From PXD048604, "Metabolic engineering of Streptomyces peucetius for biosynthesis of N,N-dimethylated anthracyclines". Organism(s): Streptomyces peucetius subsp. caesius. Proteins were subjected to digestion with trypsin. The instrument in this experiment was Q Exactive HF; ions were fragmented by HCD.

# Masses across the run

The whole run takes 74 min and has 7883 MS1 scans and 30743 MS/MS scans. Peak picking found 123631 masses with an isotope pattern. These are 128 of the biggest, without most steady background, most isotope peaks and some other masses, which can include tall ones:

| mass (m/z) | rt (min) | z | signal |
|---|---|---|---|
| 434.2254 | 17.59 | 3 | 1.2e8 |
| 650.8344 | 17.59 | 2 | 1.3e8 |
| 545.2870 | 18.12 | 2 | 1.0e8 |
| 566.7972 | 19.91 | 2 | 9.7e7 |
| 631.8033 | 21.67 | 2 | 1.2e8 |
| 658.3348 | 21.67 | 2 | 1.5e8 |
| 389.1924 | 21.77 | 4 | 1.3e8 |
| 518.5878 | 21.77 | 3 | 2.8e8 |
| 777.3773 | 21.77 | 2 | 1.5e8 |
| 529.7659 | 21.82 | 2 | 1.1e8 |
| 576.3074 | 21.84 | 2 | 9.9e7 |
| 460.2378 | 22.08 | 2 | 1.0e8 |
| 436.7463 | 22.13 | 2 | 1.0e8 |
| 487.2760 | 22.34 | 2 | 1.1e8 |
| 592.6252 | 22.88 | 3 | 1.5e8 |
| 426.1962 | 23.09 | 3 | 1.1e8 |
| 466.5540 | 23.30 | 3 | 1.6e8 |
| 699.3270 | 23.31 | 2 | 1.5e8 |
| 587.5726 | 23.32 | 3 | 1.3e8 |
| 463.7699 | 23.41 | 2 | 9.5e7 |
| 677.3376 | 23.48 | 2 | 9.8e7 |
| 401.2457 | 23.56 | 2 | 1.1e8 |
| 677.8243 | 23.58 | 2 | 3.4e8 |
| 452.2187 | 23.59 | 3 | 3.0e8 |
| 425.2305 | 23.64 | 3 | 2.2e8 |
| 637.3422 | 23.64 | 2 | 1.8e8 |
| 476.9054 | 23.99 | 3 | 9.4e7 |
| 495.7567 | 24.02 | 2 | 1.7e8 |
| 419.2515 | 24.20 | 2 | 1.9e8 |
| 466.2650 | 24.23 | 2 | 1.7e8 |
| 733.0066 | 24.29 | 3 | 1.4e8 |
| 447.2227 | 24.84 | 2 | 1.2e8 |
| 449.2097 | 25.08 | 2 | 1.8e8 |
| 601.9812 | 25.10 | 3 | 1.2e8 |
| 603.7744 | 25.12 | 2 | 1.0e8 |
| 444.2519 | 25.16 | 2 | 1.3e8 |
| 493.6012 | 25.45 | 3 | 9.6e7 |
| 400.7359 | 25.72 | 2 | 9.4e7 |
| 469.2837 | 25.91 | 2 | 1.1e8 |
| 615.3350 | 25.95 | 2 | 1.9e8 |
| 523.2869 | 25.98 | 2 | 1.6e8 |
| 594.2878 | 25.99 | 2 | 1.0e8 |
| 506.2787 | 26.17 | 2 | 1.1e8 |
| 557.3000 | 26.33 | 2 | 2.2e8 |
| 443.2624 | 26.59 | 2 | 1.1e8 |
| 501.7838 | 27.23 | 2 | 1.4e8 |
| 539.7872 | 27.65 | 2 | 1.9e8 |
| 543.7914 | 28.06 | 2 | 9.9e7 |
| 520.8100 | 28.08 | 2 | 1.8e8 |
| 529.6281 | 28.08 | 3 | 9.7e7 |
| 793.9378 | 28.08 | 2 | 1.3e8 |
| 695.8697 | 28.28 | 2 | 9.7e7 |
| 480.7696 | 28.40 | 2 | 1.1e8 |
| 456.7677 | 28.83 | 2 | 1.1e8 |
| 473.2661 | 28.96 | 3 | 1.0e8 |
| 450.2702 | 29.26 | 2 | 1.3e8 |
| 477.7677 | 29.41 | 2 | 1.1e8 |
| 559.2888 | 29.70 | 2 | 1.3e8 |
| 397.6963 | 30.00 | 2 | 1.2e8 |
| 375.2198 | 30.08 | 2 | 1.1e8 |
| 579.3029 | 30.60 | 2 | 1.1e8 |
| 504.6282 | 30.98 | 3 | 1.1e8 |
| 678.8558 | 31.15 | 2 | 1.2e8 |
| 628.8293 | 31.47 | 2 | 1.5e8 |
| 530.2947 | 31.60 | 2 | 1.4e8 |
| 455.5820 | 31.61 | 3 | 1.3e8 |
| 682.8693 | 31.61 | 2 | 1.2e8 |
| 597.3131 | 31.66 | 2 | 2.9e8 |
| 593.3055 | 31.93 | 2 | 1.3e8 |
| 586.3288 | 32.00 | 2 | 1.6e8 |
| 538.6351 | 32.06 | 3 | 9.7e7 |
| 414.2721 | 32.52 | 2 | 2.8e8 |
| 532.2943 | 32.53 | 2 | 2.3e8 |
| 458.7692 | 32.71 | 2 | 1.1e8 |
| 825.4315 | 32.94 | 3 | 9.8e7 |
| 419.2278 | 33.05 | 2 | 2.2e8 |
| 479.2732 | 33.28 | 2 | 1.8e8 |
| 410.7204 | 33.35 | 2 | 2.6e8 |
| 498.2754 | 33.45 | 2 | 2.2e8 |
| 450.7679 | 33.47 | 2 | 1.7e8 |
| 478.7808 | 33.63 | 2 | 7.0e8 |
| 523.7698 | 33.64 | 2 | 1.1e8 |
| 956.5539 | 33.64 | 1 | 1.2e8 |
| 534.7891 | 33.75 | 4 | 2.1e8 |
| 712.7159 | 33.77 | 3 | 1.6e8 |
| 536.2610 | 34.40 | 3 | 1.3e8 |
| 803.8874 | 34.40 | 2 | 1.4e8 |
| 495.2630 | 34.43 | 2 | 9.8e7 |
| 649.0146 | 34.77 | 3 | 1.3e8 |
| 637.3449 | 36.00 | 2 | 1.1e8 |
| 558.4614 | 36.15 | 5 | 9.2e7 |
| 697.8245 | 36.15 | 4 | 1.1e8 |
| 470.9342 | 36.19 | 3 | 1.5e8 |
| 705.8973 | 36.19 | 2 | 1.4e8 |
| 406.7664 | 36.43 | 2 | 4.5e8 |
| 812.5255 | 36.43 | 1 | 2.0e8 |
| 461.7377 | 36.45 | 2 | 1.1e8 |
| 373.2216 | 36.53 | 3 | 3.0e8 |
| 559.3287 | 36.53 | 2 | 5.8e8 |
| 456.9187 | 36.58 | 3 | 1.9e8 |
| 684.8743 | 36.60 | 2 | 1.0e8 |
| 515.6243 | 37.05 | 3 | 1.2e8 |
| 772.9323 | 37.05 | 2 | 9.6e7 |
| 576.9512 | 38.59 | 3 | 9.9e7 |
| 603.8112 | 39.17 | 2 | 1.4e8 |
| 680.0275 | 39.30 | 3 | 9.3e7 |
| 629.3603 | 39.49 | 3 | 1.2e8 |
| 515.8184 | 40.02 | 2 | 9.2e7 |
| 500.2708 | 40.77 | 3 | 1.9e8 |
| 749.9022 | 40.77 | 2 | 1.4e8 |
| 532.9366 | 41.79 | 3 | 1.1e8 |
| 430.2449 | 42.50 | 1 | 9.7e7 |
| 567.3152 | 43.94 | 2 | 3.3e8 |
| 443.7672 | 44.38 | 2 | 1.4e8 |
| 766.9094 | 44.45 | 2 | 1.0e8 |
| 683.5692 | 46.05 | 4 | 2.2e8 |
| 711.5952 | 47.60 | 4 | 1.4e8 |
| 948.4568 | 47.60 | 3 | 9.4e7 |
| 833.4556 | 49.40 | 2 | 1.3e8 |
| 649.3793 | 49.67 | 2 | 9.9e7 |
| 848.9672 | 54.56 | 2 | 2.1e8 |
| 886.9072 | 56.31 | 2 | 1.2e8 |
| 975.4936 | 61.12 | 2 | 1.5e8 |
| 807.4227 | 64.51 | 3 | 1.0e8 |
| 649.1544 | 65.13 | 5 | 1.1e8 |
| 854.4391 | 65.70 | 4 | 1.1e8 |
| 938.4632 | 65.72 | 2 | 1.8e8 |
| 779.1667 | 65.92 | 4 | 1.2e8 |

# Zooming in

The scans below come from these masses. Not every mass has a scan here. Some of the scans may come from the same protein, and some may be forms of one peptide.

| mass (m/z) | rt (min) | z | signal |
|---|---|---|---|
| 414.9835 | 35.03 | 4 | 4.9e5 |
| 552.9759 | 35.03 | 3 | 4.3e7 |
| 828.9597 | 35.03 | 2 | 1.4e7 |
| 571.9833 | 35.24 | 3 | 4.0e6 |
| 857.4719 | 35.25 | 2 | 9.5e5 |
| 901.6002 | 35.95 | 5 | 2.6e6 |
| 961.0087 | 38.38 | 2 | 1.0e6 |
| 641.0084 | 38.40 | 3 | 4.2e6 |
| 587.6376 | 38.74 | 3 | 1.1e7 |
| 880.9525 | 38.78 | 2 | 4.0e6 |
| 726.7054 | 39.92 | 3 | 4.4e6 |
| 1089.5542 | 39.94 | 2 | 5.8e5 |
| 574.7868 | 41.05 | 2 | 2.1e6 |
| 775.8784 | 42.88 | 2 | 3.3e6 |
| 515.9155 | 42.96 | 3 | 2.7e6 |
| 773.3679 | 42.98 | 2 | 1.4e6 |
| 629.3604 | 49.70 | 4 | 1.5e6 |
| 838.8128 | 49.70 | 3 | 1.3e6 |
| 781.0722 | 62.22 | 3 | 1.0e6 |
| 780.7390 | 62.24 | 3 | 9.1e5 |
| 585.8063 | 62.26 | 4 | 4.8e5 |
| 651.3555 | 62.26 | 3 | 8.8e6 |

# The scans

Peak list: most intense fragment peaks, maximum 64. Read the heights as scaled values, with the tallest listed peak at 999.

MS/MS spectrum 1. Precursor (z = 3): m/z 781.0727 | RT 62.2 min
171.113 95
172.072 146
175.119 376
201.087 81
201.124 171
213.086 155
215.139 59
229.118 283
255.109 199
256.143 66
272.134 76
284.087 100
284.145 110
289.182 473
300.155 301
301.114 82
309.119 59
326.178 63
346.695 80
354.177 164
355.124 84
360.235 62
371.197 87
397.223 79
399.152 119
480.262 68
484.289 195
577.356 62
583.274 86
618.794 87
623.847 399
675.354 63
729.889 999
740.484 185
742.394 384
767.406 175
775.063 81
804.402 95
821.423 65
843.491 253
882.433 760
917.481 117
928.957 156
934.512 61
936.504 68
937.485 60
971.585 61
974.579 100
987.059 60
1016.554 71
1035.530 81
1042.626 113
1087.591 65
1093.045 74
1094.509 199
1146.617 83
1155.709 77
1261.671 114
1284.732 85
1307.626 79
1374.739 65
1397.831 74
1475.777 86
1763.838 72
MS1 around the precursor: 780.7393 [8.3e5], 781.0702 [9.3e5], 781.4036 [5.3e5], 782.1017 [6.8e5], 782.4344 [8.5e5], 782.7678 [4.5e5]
Putative peptide: DRVLPGEDPDAAAVLEDVFRR isolated at M+1
Certainty: very high, 99%
Fragment assignments:
mz,ion
171.113,internal-AV
175.119,y_1
213.086,internal-DP
255.109,b_2-NH3
272.134,b_2
289.182,y_4²⁺
346.695,y_5²⁺
354.177,b_3-NH3
371.197,b_3
399.152,internal-PGED
484.289,b_4
577.356,y_4
583.274,b_11²⁺
618.794,b_12²⁺
623.847,y_11²⁺
675.354,y_5-NH3
729.889,y_13²⁺
742.394,y_20³⁺
767.406,b_7
775.063,p-NH3³⁺
804.402,y_6-NH3
821.423,y_6
882.433,b_8
917.481,y_7-NH3
928.957,y_17²⁺
934.512,y_7
1016.554,y_8-NH3
1087.591,y_9-NH3
1094.509,b_10
1307.626,b_13
1763.838,b_17

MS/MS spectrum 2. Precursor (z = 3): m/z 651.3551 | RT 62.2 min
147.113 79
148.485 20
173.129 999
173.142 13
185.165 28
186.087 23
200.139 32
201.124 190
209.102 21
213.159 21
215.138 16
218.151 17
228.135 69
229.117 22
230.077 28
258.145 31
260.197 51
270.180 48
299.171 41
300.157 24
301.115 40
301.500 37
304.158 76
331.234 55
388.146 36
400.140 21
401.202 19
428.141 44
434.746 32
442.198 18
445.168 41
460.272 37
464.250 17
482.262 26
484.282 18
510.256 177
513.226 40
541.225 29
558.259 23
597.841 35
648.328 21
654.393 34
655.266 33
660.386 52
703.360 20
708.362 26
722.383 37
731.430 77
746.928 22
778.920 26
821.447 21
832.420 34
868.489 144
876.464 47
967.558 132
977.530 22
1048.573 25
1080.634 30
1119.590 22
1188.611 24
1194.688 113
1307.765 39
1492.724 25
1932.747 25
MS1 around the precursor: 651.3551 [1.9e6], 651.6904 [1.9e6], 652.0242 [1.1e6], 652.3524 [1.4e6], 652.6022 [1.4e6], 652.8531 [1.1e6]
Putative peptide: SLGSDNAINIVHATVEALK
Certainty: very high, 99%
Fragment assignments:
mz,ion
147.113,y_1
173.129,a_2
185.165,internal-IV-CO
186.087,internal-NA
200.139,internal-IN-CO
201.124,b_2
209.102,internal-HA
213.159,internal-IV
228.135,internal-IN
229.117,internal-VE
230.077,internal-DN
258.145,b_3
260.197,y_2
299.171,internal-NAI
300.157,internal-VEA
301.115,internal-DNA
331.234,y_3
388.146,internal-SDNA
401.202,internal-ATVE
434.746,y_8²⁺
442.198,b_5-H2O
460.272,y_4
484.282,y_9²⁺
597.841,y_11²⁺
654.393,y_12²⁺
660.386,y_6
731.430,y_7
746.928,y_14²⁺
868.489,y_8
876.464,y_17²⁺
967.558,y_9
1080.634,y_10
1194.688,y_11
1307.765,y_12

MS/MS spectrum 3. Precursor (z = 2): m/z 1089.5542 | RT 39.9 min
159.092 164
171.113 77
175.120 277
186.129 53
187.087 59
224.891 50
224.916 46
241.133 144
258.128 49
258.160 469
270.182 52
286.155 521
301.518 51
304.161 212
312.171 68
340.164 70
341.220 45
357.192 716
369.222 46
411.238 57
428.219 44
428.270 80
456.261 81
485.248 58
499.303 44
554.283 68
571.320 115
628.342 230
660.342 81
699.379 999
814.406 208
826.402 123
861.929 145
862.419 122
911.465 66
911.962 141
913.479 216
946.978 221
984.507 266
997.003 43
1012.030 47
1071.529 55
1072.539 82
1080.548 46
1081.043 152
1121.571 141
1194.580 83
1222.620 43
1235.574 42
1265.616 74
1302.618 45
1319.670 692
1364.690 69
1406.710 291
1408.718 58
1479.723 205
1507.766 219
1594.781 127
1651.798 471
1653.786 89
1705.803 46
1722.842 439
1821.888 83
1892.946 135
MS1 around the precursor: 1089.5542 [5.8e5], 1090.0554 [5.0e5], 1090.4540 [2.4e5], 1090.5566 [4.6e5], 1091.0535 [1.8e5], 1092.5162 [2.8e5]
Putative peptide: WVAVAGSTSPTHAVDAGPGLER
Certainty: very high, 99%
Fragment assignments:
mz,ion
159.092,imm W
171.113,internal-VA
175.120,y_1
258.160,a_2
270.182,internal-VAV
286.155,b_2
304.161,y_2
341.220,internal-VAVA
357.192,b_3
456.261,b_4
571.320,y_5
628.342,y_6
660.342,y_13²⁺
699.379,y_7
814.406,y_8
826.402,y_17²⁺
861.929,y_18²⁺
911.465,y_19²⁺
911.962,y_19²⁺+i
913.479,y_9
946.978,y_20²⁺
984.507,y_10
1080.548,p-H2O²⁺
1081.043,p-NH3²⁺
1121.571,y_11
1194.580,b_12
1222.620,y_12
1265.616,b_13
1319.670,y_13
1364.690,b_14
1406.710,y_14
1479.723,b_15
1507.766,y_15
1594.781,y_16
1651.798,y_17
1705.803,y_18-NH3
1722.842,y_18
1821.888,y_19
1892.946,y_20

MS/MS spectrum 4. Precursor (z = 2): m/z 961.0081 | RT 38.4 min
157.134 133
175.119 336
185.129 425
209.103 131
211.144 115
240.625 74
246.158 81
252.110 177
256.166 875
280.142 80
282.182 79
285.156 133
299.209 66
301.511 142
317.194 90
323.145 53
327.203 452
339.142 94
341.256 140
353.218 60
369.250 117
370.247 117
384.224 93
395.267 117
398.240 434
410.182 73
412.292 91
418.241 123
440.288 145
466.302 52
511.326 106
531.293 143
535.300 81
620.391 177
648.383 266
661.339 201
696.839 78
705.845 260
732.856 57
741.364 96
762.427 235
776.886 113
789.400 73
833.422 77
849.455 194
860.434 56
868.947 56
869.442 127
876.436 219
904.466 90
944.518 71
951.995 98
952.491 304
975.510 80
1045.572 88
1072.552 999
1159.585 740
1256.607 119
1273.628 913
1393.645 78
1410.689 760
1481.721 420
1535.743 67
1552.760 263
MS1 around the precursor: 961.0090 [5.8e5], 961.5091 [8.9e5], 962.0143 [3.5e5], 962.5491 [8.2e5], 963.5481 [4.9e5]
Putative peptide: IAALAAHNSPVSQGWTAAR
Certainty: very high, 99%
Fragment assignments:
mz,ion
157.134,a_2
175.119,y_1
185.129,b_2
209.103,internal-AH
246.158,y_2
252.110,internal-HN
256.166,b_3
280.142,internal-AAH
317.194,y_3
323.145,internal-AHN
327.203,internal-AALA
339.142,internal-HNS
341.256,a_4
369.250,b_4
412.292,a_5
418.241,y_4
440.288,b_5
511.326,b_6
620.391,a_7
648.383,b_7
661.339,y_6
696.839,y_13-H2O²⁺
705.845,y_13²⁺
732.856,y_14-NH3²⁺
741.364,y_14²⁺
762.427,b_8
776.886,y_15²⁺
789.400,y_7
833.422,y_16²⁺
849.455,b_9
860.434,y_17-NH3²⁺
868.947,y_17²⁺
876.436,y_8
904.466,y_18²⁺
951.995,p-H2O²⁺
952.491,p-NH3²⁺
975.510,y_9
1045.572,b_11
1072.552,y_10
1159.585,y_11
1256.607,y_12-NH3
1273.628,y_12
1393.645,y_13-NH3
1410.689,y_13
1481.721,y_14
1535.743,y_15-NH3
1552.760,y_15

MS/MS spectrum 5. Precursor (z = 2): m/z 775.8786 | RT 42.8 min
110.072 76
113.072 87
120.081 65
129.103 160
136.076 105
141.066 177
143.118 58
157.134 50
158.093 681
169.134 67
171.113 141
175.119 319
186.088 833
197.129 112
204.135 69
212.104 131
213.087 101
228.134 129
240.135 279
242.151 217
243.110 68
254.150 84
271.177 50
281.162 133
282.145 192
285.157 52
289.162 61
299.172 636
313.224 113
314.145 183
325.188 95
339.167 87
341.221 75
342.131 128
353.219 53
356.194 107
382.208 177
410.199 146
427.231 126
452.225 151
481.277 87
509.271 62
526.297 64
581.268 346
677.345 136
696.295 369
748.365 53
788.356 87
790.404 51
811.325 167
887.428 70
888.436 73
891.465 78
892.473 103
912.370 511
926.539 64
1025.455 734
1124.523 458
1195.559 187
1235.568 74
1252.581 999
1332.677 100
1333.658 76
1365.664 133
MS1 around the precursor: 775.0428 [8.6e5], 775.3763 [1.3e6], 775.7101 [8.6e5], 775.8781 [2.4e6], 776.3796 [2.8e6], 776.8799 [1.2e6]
Putative peptide: NAIGAVLTDDEYNR
Certainty: very high, 99%
Fragment assignments:
mz,ion
136.076,imm Y
143.118,internal-IG-CO
158.093,a_2
171.113,internal-IG
175.119,y_1
186.088,b_2
228.134,internal-GAV
242.151,internal-AIG
271.177,a_3
281.162,b_3-H2O
282.145,b_3-NH3
289.162,y_2
299.172,b_3
339.167,b_4-NH3
341.221,internal-IGAV
356.194,b_4
410.199,b_5-NH3
427.231,b_5
452.225,y_3
509.271,b_6-NH3
526.297,b_6
581.268,y_4
696.295,y_5
811.325,y_6
912.370,y_7
1025.455,y_8
1124.523,y_9
1195.559,y_10
1252.581,y_11
1365.664,y_12

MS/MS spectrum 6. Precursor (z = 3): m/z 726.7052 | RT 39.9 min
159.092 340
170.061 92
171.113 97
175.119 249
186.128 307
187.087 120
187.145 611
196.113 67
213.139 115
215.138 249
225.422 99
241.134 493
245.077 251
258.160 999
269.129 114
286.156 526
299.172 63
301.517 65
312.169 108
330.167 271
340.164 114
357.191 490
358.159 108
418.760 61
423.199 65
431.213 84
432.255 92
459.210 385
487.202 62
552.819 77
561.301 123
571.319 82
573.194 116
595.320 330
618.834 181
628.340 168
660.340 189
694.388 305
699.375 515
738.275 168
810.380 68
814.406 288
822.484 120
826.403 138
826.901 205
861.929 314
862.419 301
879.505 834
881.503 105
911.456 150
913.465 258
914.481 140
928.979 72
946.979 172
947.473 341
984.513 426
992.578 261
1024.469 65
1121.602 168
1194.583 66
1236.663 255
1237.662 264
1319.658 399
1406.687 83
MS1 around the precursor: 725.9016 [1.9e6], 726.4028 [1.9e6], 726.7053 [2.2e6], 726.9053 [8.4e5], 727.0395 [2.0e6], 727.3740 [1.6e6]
Same neutral mass as scan 3, in a different charge state and at about the same time. The peaks in common include that scan's y_10, y_13, y_13²⁺, y_14, y_17²⁺, y_18²⁺, y_19²⁺ and y_20²⁺.
Putative peptide: WVAVAGSTSPTHAVDAGPGLER
Certainty: very high, 99%
Fragment assignments:
mz,ion
159.092,imm W
171.113,internal-VA
175.119,y_1
258.160,a_2
286.156,b_2
299.172,internal-AVAG
357.191,b_3
423.199,internal-SPTH
571.319,y_5
628.340,y_6
660.340,y_13²⁺
699.375,y_7
814.406,y_8
826.403,y_17²⁺
826.901,y_17²⁺+i
861.929,y_18²⁺
911.456,y_19²⁺
913.465,y_9
928.979,b_20-H2O²⁺
946.979,y_20²⁺
947.473,y_20²⁺+i
984.513,y_10
1194.583,b_12
1319.658,y_13
1406.687,y_14
Apparently also in the isolation window: TLDEIGKVYGVTR/2 at m/z 725.90, with b_2 215.138, b_3 330.167, y_4 432.255, b_4 459.210, y_5 595.320, y_6 694.388, y_7 822.484, y_8 879.505, y_11 1236.663

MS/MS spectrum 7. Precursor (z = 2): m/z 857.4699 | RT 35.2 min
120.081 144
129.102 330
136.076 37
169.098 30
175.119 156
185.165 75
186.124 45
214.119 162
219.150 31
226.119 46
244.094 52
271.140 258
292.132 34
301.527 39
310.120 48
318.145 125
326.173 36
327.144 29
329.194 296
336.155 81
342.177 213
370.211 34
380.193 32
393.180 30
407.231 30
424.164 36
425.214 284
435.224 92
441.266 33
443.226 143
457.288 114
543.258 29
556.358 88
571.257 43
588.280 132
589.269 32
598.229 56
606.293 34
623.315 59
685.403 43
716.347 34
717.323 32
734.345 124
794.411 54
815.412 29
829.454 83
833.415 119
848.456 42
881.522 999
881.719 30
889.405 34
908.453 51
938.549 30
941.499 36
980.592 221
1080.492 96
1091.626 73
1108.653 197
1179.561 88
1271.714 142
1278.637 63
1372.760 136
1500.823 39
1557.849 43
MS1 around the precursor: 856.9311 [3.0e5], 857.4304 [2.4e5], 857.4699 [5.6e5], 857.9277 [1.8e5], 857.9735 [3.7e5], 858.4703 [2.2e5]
Putative peptide: [Carbamidomethyl]-VGGATYQVPVEVKPGR
Certainty: high, 85%
Also possible: none of these [very low, 15%]
Fragment assignments:
mz,ion
129.102,a_1
136.076,imm Y
175.119,y_1
186.124,a_2
214.119,b_2
271.140,b_3
292.132,internal-YQ
318.145,internal-ATY-H2O
326.173,internal-PVE
329.194,y_3
336.155,internal-ATY
342.177,b_4
393.180,internal-TYQ
425.214,b_5-H2O
441.266,y_8²⁺
443.226,b_5
457.288,y_4
556.358,y_5
588.280,b_6-H2O
606.293,b_6
685.403,y_6
716.347,b_7-H2O
717.323,b_7-NH3
734.345,b_7
815.412,b_8-H2O
833.415,b_8
848.456,p-H2O²⁺
881.522,y_8
980.592,y_9
1091.626,y_10-NH3
1108.653,y_10
1271.714,y_11
1372.760,y_12
1500.823,y_14
1557.849,y_15

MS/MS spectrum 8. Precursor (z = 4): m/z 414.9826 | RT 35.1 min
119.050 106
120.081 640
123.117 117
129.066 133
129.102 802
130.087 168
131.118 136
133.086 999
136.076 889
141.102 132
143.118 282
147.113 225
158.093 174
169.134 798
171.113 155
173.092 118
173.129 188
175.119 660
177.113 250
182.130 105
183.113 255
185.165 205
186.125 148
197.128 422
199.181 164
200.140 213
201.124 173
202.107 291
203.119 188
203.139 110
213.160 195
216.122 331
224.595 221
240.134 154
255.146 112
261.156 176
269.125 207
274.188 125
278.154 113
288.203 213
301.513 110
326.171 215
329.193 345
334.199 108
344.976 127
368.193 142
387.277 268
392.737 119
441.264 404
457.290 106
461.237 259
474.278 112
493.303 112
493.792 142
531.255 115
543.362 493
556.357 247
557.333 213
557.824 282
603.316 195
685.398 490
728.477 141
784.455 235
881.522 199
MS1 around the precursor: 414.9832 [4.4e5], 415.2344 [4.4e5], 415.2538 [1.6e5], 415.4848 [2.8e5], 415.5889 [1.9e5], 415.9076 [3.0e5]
Compared with scan 7, this peptide measures about 57.02 Da lighter. Shared peaks include that scan's y_1, y_3, y_4, y_5, y_6, y_8 and y_8²⁺.
Putative peptide: VGGATYQVPVEVKPGR
Certainty: high, 90%
Fragment assignments:
mz,ion
129.102,a_2
136.076,imm Y
158.093,y_1-NH3
175.119,y_1
186.125,y_5³⁺
326.171,internal-PVE
329.193,y_3
334.199,y_6-H2O²⁺
368.193,b_5-H2O
392.737,y_7²⁺
441.264,y_8²⁺
457.290,y_4
531.255,b_6-H2O
556.357,y_5
685.398,y_6
881.522,y_8

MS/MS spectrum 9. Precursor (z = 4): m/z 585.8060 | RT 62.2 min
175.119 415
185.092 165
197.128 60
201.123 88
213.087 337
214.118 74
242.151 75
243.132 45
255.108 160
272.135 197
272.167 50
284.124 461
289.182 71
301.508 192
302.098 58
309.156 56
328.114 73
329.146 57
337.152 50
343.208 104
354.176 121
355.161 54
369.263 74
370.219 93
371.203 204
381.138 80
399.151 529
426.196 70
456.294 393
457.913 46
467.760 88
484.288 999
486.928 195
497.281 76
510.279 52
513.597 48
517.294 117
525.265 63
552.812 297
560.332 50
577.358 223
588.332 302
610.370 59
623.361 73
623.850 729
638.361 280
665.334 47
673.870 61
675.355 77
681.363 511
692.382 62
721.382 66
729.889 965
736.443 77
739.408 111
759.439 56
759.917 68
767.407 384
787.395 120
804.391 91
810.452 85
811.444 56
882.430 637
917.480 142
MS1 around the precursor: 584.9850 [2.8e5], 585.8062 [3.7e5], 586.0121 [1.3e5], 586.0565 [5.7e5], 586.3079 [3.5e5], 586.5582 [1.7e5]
Putative peptide: DRVLPGEDPDAAAVLEDVFRR
Certainty: very high, 99%
Fragment assignments:
mz,ion
175.119,y_1
185.092,internal-DP-CO
213.087,internal-DP
214.118,internal-AAA
242.151,internal-AAV
243.132,internal-LE
255.108,b_2-NH3
272.135,b_2
284.124,internal-PGE
289.182,y_4²⁺
302.098,internal-GED
328.114,internal-DPD
329.146,internal-DAAA
343.208,a_3
354.176,b_3-NH3
355.161,internal-PDAA
369.263,internal-RVL
371.203,b_3
399.151,internal-PGED
426.196,internal-PDAAA
456.294,a_4
467.760,y_7²⁺
484.288,b_4
486.928,y_13³⁺
517.294,y_8²⁺
525.265,y_14³⁺
552.812,y_9²⁺
560.332,y_4-NH3
577.358,y_4
588.332,y_10²⁺
610.370,a_6
623.850,y_11²⁺
638.361,b_6
675.355,y_5-NH3
681.363,y_12²⁺
692.382,y_5
721.382,y_13-NH3²⁺
729.889,y_13²⁺
739.408,a_7
767.407,b_7
787.395,y_14²⁺
804.391,y_6-NH3
882.430,b_8
917.480,y_7-NH3

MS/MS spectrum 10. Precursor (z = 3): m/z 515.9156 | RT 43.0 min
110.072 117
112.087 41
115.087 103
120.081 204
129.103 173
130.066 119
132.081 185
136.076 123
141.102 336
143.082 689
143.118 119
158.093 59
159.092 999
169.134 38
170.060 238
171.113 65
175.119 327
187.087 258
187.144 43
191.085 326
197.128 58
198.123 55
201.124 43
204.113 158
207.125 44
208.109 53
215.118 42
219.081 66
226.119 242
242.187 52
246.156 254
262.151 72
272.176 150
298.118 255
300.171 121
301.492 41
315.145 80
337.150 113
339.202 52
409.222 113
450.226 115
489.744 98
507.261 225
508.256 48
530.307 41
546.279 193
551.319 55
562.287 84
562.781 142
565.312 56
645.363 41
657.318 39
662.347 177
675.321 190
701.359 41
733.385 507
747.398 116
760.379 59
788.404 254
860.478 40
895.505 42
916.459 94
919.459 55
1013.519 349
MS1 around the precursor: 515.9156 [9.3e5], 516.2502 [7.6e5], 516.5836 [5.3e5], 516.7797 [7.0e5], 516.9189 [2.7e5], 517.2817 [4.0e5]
Putative peptide: SMWQPQIEHFSR
Certainty: very high, 99%
Fragment assignments:
mz,ion
110.072,imm H
112.087,imm R-NH3
120.081,imm F
158.093,y_1-NH3
159.092,imm W
175.119,y_1
191.085,a_2
198.123,internal-QP-CO
219.081,b_2
226.119,internal-QP
262.151,y_2
315.145,internal-WQ
339.202,internal-PQI
409.222,y_3
450.226,y_7-NH3²⁺
507.261,y_8²⁺
546.279,y_4
562.287,y_9-H2O²⁺
562.781,y_9-NH3²⁺
657.318,y_5-H2O
675.321,y_5
788.404,y_6
916.459,y_7
1013.519,y_8

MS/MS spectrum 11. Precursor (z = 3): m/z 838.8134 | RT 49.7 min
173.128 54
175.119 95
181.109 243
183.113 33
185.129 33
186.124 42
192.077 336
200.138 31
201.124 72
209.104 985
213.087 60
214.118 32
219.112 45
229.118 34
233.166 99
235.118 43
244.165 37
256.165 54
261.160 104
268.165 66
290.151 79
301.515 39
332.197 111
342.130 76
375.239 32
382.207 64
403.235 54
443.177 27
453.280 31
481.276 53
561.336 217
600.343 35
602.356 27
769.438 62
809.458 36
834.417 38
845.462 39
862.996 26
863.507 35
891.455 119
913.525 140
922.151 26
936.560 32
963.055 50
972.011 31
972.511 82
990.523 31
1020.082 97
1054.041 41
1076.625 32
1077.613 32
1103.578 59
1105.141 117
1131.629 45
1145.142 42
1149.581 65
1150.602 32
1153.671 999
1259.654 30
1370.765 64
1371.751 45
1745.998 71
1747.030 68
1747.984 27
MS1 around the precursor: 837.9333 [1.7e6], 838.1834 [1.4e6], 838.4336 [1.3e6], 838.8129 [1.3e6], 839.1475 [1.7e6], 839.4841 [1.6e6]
Putative peptide: AHPGLNVTVVRPAVLVGGTDTALTR
Certainty: very high, 99%
Fragment assignments:
mz,ion
173.128,internal-VT-CO
175.119,y_1
181.109,a_2
183.113,internal-VT-H2O
185.129,internal-AL
186.124,y_3-H2O²⁺
201.124,internal-VT
209.104,b_2
214.118,internal-NV
235.118,internal-HP
268.165,internal-PGL
382.207,internal-PGLN
481.276,internal-PGLNV
561.336,y_5
862.996,y_17²⁺
891.455,y_9
913.525,y_18²⁺
963.055,y_19²⁺
972.511,y_10-H2O
990.523,y_10
1020.082,y_20²⁺
1076.625,y_21²⁺
1105.141,y_22²⁺
1145.142,y_23-NH3²⁺
1153.671,y_23²⁺
1370.765,y_14

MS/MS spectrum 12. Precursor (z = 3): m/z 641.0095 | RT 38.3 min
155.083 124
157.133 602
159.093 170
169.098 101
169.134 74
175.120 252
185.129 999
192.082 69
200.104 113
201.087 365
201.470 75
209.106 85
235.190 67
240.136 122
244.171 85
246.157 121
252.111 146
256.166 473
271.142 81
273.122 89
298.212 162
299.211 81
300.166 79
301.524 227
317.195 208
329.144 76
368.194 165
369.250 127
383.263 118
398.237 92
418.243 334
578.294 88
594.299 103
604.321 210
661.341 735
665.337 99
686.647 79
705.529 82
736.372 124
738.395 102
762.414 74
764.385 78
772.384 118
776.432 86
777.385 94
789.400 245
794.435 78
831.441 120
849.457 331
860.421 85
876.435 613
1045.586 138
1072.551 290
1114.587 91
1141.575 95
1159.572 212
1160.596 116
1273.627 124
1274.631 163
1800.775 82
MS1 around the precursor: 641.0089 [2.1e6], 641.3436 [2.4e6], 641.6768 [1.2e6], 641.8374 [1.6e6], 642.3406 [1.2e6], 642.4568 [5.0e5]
Same neutral mass as scan 4, in a different charge state and at about the same time. Shared peaks include scan 4's y_3, y_4, y_6, y_7, y_8, y_10, y_11 and y_12.
Putative peptide: IAALAAHNSPVSQGWTAAR
Certainty: very high, 99%
Fragment assignments:
mz,ion
157.133,a_2
159.093,imm W
175.120,y_1
185.129,b_2
209.106,internal-AH
246.157,y_2
252.111,internal-HN
256.166,b_3
273.122,internal-SQG
300.166,y_3-NH3
317.195,y_3
369.250,b_4
418.243,y_4
604.321,y_5
661.341,y_6
772.384,y_7-NH3
789.400,y_7
831.441,b_9-H2O
849.457,b_9
860.421,y_17-NH3²⁺
876.435,y_8
1045.586,b_11
1072.551,y_10
1114.587,b_12-H2O
1141.575,y_11-H2O
1159.572,y_11
1273.627,y_12
1274.631,y_12+i

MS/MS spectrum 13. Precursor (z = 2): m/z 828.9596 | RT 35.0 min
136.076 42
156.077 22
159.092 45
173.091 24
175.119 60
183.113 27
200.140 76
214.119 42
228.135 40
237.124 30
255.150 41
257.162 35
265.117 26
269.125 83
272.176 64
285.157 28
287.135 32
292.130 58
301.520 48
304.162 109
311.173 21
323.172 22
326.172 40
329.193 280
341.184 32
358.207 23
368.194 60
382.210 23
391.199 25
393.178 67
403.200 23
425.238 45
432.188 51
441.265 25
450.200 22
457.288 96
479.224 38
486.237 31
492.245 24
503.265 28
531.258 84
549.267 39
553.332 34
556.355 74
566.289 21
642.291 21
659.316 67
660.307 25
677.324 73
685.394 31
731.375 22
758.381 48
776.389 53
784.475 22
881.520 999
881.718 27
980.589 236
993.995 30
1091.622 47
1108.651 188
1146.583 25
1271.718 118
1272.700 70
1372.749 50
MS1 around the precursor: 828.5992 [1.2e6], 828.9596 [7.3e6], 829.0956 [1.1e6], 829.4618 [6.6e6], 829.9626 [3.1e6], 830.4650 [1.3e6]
The same neutral mass as scan 8, at another charge and at about the same time. Recurring here: scan 8's y_1, y_3, y_4, y_5, y_6, y_8 and y_8²⁺.
Putative peptide: VGGATYQVPVEVKPGR
Certainty: very high, 99%
Fragment assignments:
mz,ion
136.076,imm Y
173.091,internal-AT
175.119,y_1
200.140,internal-QV-CO
214.119,b_3
228.135,internal-QV
237.124,internal-TY-CO
257.162,a_4
265.117,internal-TY
285.157,b_4
287.135,internal-GGAT
292.130,internal-YQ
326.172,internal-PVE
329.193,y_3
368.194,b_5-H2O
391.199,internal-YQV
393.178,internal-TYQ
425.238,internal-VPVE
441.265,y_8²⁺
457.288,y_4
492.245,internal-TYQV
531.258,b_6-H2O
549.267,b_6
553.332,internal-PVEVK
556.355,y_5
659.316,b_7-H2O
660.307,b_7-NH3
677.324,b_7
685.394,y_6
758.381,b_8-H2O
776.389,b_8
784.475,y_7
881.520,y_8
980.589,y_9
1091.622,y_10-NH3
1108.651,y_10
1271.718,y_11
1372.749,y_12

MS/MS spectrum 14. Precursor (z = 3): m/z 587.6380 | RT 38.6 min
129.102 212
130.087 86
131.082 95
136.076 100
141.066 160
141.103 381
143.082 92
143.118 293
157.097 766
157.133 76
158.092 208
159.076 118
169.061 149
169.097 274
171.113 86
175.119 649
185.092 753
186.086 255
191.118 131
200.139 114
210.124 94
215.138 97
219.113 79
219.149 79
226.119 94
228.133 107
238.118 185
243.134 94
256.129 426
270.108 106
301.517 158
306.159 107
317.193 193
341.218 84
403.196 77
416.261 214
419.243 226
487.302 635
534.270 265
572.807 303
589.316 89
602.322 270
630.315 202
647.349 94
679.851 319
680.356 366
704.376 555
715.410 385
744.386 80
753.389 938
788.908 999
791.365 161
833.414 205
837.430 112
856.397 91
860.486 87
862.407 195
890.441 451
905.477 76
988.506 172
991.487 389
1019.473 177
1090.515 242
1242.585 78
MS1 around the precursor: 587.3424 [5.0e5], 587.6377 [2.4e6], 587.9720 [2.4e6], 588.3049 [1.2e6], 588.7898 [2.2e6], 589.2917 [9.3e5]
Putative peptide: SPAFVDRGTDLDAVAAR
Certainty: very high, 99%
Fragment assignments:
mz,ion
131.082,internal-GT-CO
141.066,internal-GT-H2O
141.103,internal-PA-CO
143.082,internal-AA
143.118,internal-AV-CO
157.097,a_2
158.092,y_1-NH3
159.076,internal-GT
169.097,internal-PA
171.113,internal-AV
175.119,y_1
185.092,b_2
191.118,internal-AF-CO
219.113,internal-AF
228.133,a_3
238.118,b_3-H2O
256.129,b_3
317.193,y_3
403.196,b_4
416.261,y_4
487.302,y_5
572.807,y_11²⁺
602.322,y_6
630.315,y_12²⁺
679.851,y_13²⁺
680.356,y_13²⁺+i
715.410,y_7
744.386,y_14-H2O²⁺
753.389,y_14²⁺
788.908,y_15²⁺
837.430,y_16²⁺
988.506,y_10

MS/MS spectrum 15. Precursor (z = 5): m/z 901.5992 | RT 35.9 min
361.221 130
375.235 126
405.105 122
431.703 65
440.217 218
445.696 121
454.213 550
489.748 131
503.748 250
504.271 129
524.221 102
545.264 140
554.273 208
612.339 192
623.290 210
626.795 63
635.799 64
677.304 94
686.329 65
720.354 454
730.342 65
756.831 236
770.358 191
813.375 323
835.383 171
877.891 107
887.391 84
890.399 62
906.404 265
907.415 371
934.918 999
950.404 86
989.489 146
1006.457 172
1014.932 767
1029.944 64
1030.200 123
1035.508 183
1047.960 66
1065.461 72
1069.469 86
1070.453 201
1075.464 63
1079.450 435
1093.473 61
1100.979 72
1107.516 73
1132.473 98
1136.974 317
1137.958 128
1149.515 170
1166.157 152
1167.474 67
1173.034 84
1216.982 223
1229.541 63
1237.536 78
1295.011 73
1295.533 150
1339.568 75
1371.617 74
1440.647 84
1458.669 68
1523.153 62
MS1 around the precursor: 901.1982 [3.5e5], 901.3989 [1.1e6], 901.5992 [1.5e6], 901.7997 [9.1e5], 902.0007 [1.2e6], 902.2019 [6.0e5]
Putative peptide: NNSAHVFHVTYTSPKTEGVC[Carbamidomethyl]DEC[Carbamidomethyl]GGELYQRDDDSEETVR isolated at M+2
Certainty: very high, 99%
Fragment assignments:
mz,ion
375.235,y_3
405.105,internal-C[Carbamidomethyl]DE
445.696,b_8-NH3²⁺
454.213,b_8²⁺
503.748,b_9²⁺
504.271,y_4
524.221,b_5
545.264,b_10-H2O²⁺
554.273,b_10²⁺
612.339,internal-PKTEGV
623.290,b_6
626.795,b_11-H2O²⁺
635.799,b_11²⁺
686.329,b_12²⁺
720.354,y_6
756.831,y_12²⁺
770.358,b_7
813.375,y_13²⁺
835.383,y_7
877.891,y_14²⁺
890.399,b_8-NH3
906.404,y_15²⁺
907.415,b_8
934.918,y_16²⁺
950.404,y_8
1014.932,y_17²⁺
1035.508,b_19²⁺
1070.453,y_18-H2O²⁺
1079.450,y_18²⁺
1107.516,b_10
1132.473,y_29³⁺
1136.974,y_19²⁺
1166.157,y_30³⁺
1173.034,b_21²⁺
1216.982,y_20²⁺
1237.536,b_22²⁺
1295.011,y_22²⁺
1371.617,b_12
1440.647,b_13-H2O
1458.669,b_13

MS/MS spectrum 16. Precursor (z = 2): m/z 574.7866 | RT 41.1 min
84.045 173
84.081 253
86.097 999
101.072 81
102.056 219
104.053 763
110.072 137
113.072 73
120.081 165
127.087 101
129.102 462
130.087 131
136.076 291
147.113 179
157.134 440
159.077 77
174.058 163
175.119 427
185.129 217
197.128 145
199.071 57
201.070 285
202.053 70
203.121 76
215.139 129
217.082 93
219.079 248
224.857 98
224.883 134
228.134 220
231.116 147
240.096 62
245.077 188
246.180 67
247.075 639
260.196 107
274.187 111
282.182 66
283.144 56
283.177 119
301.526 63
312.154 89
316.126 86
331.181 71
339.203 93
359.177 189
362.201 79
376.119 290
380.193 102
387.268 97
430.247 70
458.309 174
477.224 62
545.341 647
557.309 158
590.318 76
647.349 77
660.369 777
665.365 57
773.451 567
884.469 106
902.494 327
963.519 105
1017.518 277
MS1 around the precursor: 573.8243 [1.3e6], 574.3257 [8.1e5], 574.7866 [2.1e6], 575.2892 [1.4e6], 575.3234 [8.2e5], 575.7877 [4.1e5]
Putative peptide: MDELDSALVR
Certainty: very high, 99%
Fragment assignments:
mz,ion
84.045,imm E-H2O
86.097,imm L/I
102.056,imm E
104.053,imm M
157.134,internal-AL-CO
159.077,internal-SA
175.119,y_1
185.129,internal-AL
217.082,internal-DE-CO
219.079,a_2
245.077,internal-DE
247.075,b_2
274.187,y_2
376.119,b_3
387.268,y_3
458.309,y_4
545.341,y_5
660.369,y_6
773.451,y_7
902.494,y_8
1017.518,y_9

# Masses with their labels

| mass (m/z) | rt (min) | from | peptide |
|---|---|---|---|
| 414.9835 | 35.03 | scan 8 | VGGATYQVPVEVKPGR |
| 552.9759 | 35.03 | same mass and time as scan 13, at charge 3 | VGGATYQVPVEVKPGR |
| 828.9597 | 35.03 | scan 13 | VGGATYQVPVEVKPGR |
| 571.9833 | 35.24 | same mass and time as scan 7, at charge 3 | [Carbamidomethyl]-VGGATYQVPVEVKPGR |
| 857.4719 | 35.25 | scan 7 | [Carbamidomethyl]-VGGATYQVPVEVKPGR |
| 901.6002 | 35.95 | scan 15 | NNSAHVFHVTYTSPKTEGVC[Carbamidomethyl]DEC[Carbamidomethyl]GGELYQRDDDSEETVR isolated at M+2 |
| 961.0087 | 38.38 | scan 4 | IAALAAHNSPVSQGWTAAR |
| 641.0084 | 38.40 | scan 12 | IAALAAHNSPVSQGWTAAR |
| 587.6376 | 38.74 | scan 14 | SPAFVDRGTDLDAVAAR |
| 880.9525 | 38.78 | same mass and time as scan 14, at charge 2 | SPAFVDRGTDLDAVAAR |
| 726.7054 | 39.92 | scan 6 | WVAVAGSTSPTHAVDAGPGLER |
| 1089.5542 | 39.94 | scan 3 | WVAVAGSTSPTHAVDAGPGLER |
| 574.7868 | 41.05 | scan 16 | MDELDSALVR |
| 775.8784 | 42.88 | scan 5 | NAIGAVLTDDEYNR |
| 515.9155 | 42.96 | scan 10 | SMWQPQIEHFSR |
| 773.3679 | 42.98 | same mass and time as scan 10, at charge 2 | SMWQPQIEHFSR |
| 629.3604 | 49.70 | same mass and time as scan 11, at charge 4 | AHPGLNVTVVRPAVLVGGTDTALTR |
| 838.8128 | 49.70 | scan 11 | AHPGLNVTVVRPAVLVGGTDTALTR |
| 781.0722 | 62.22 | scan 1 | DRVLPGEDPDAAAVLEDVFRR isolated at M+1 |
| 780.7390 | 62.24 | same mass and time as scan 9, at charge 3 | DRVLPGEDPDAAAVLEDVFRR |
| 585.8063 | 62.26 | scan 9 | DRVLPGEDPDAAAVLEDVFRR |
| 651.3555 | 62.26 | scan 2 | SLGSDNAINIVHATVEALK |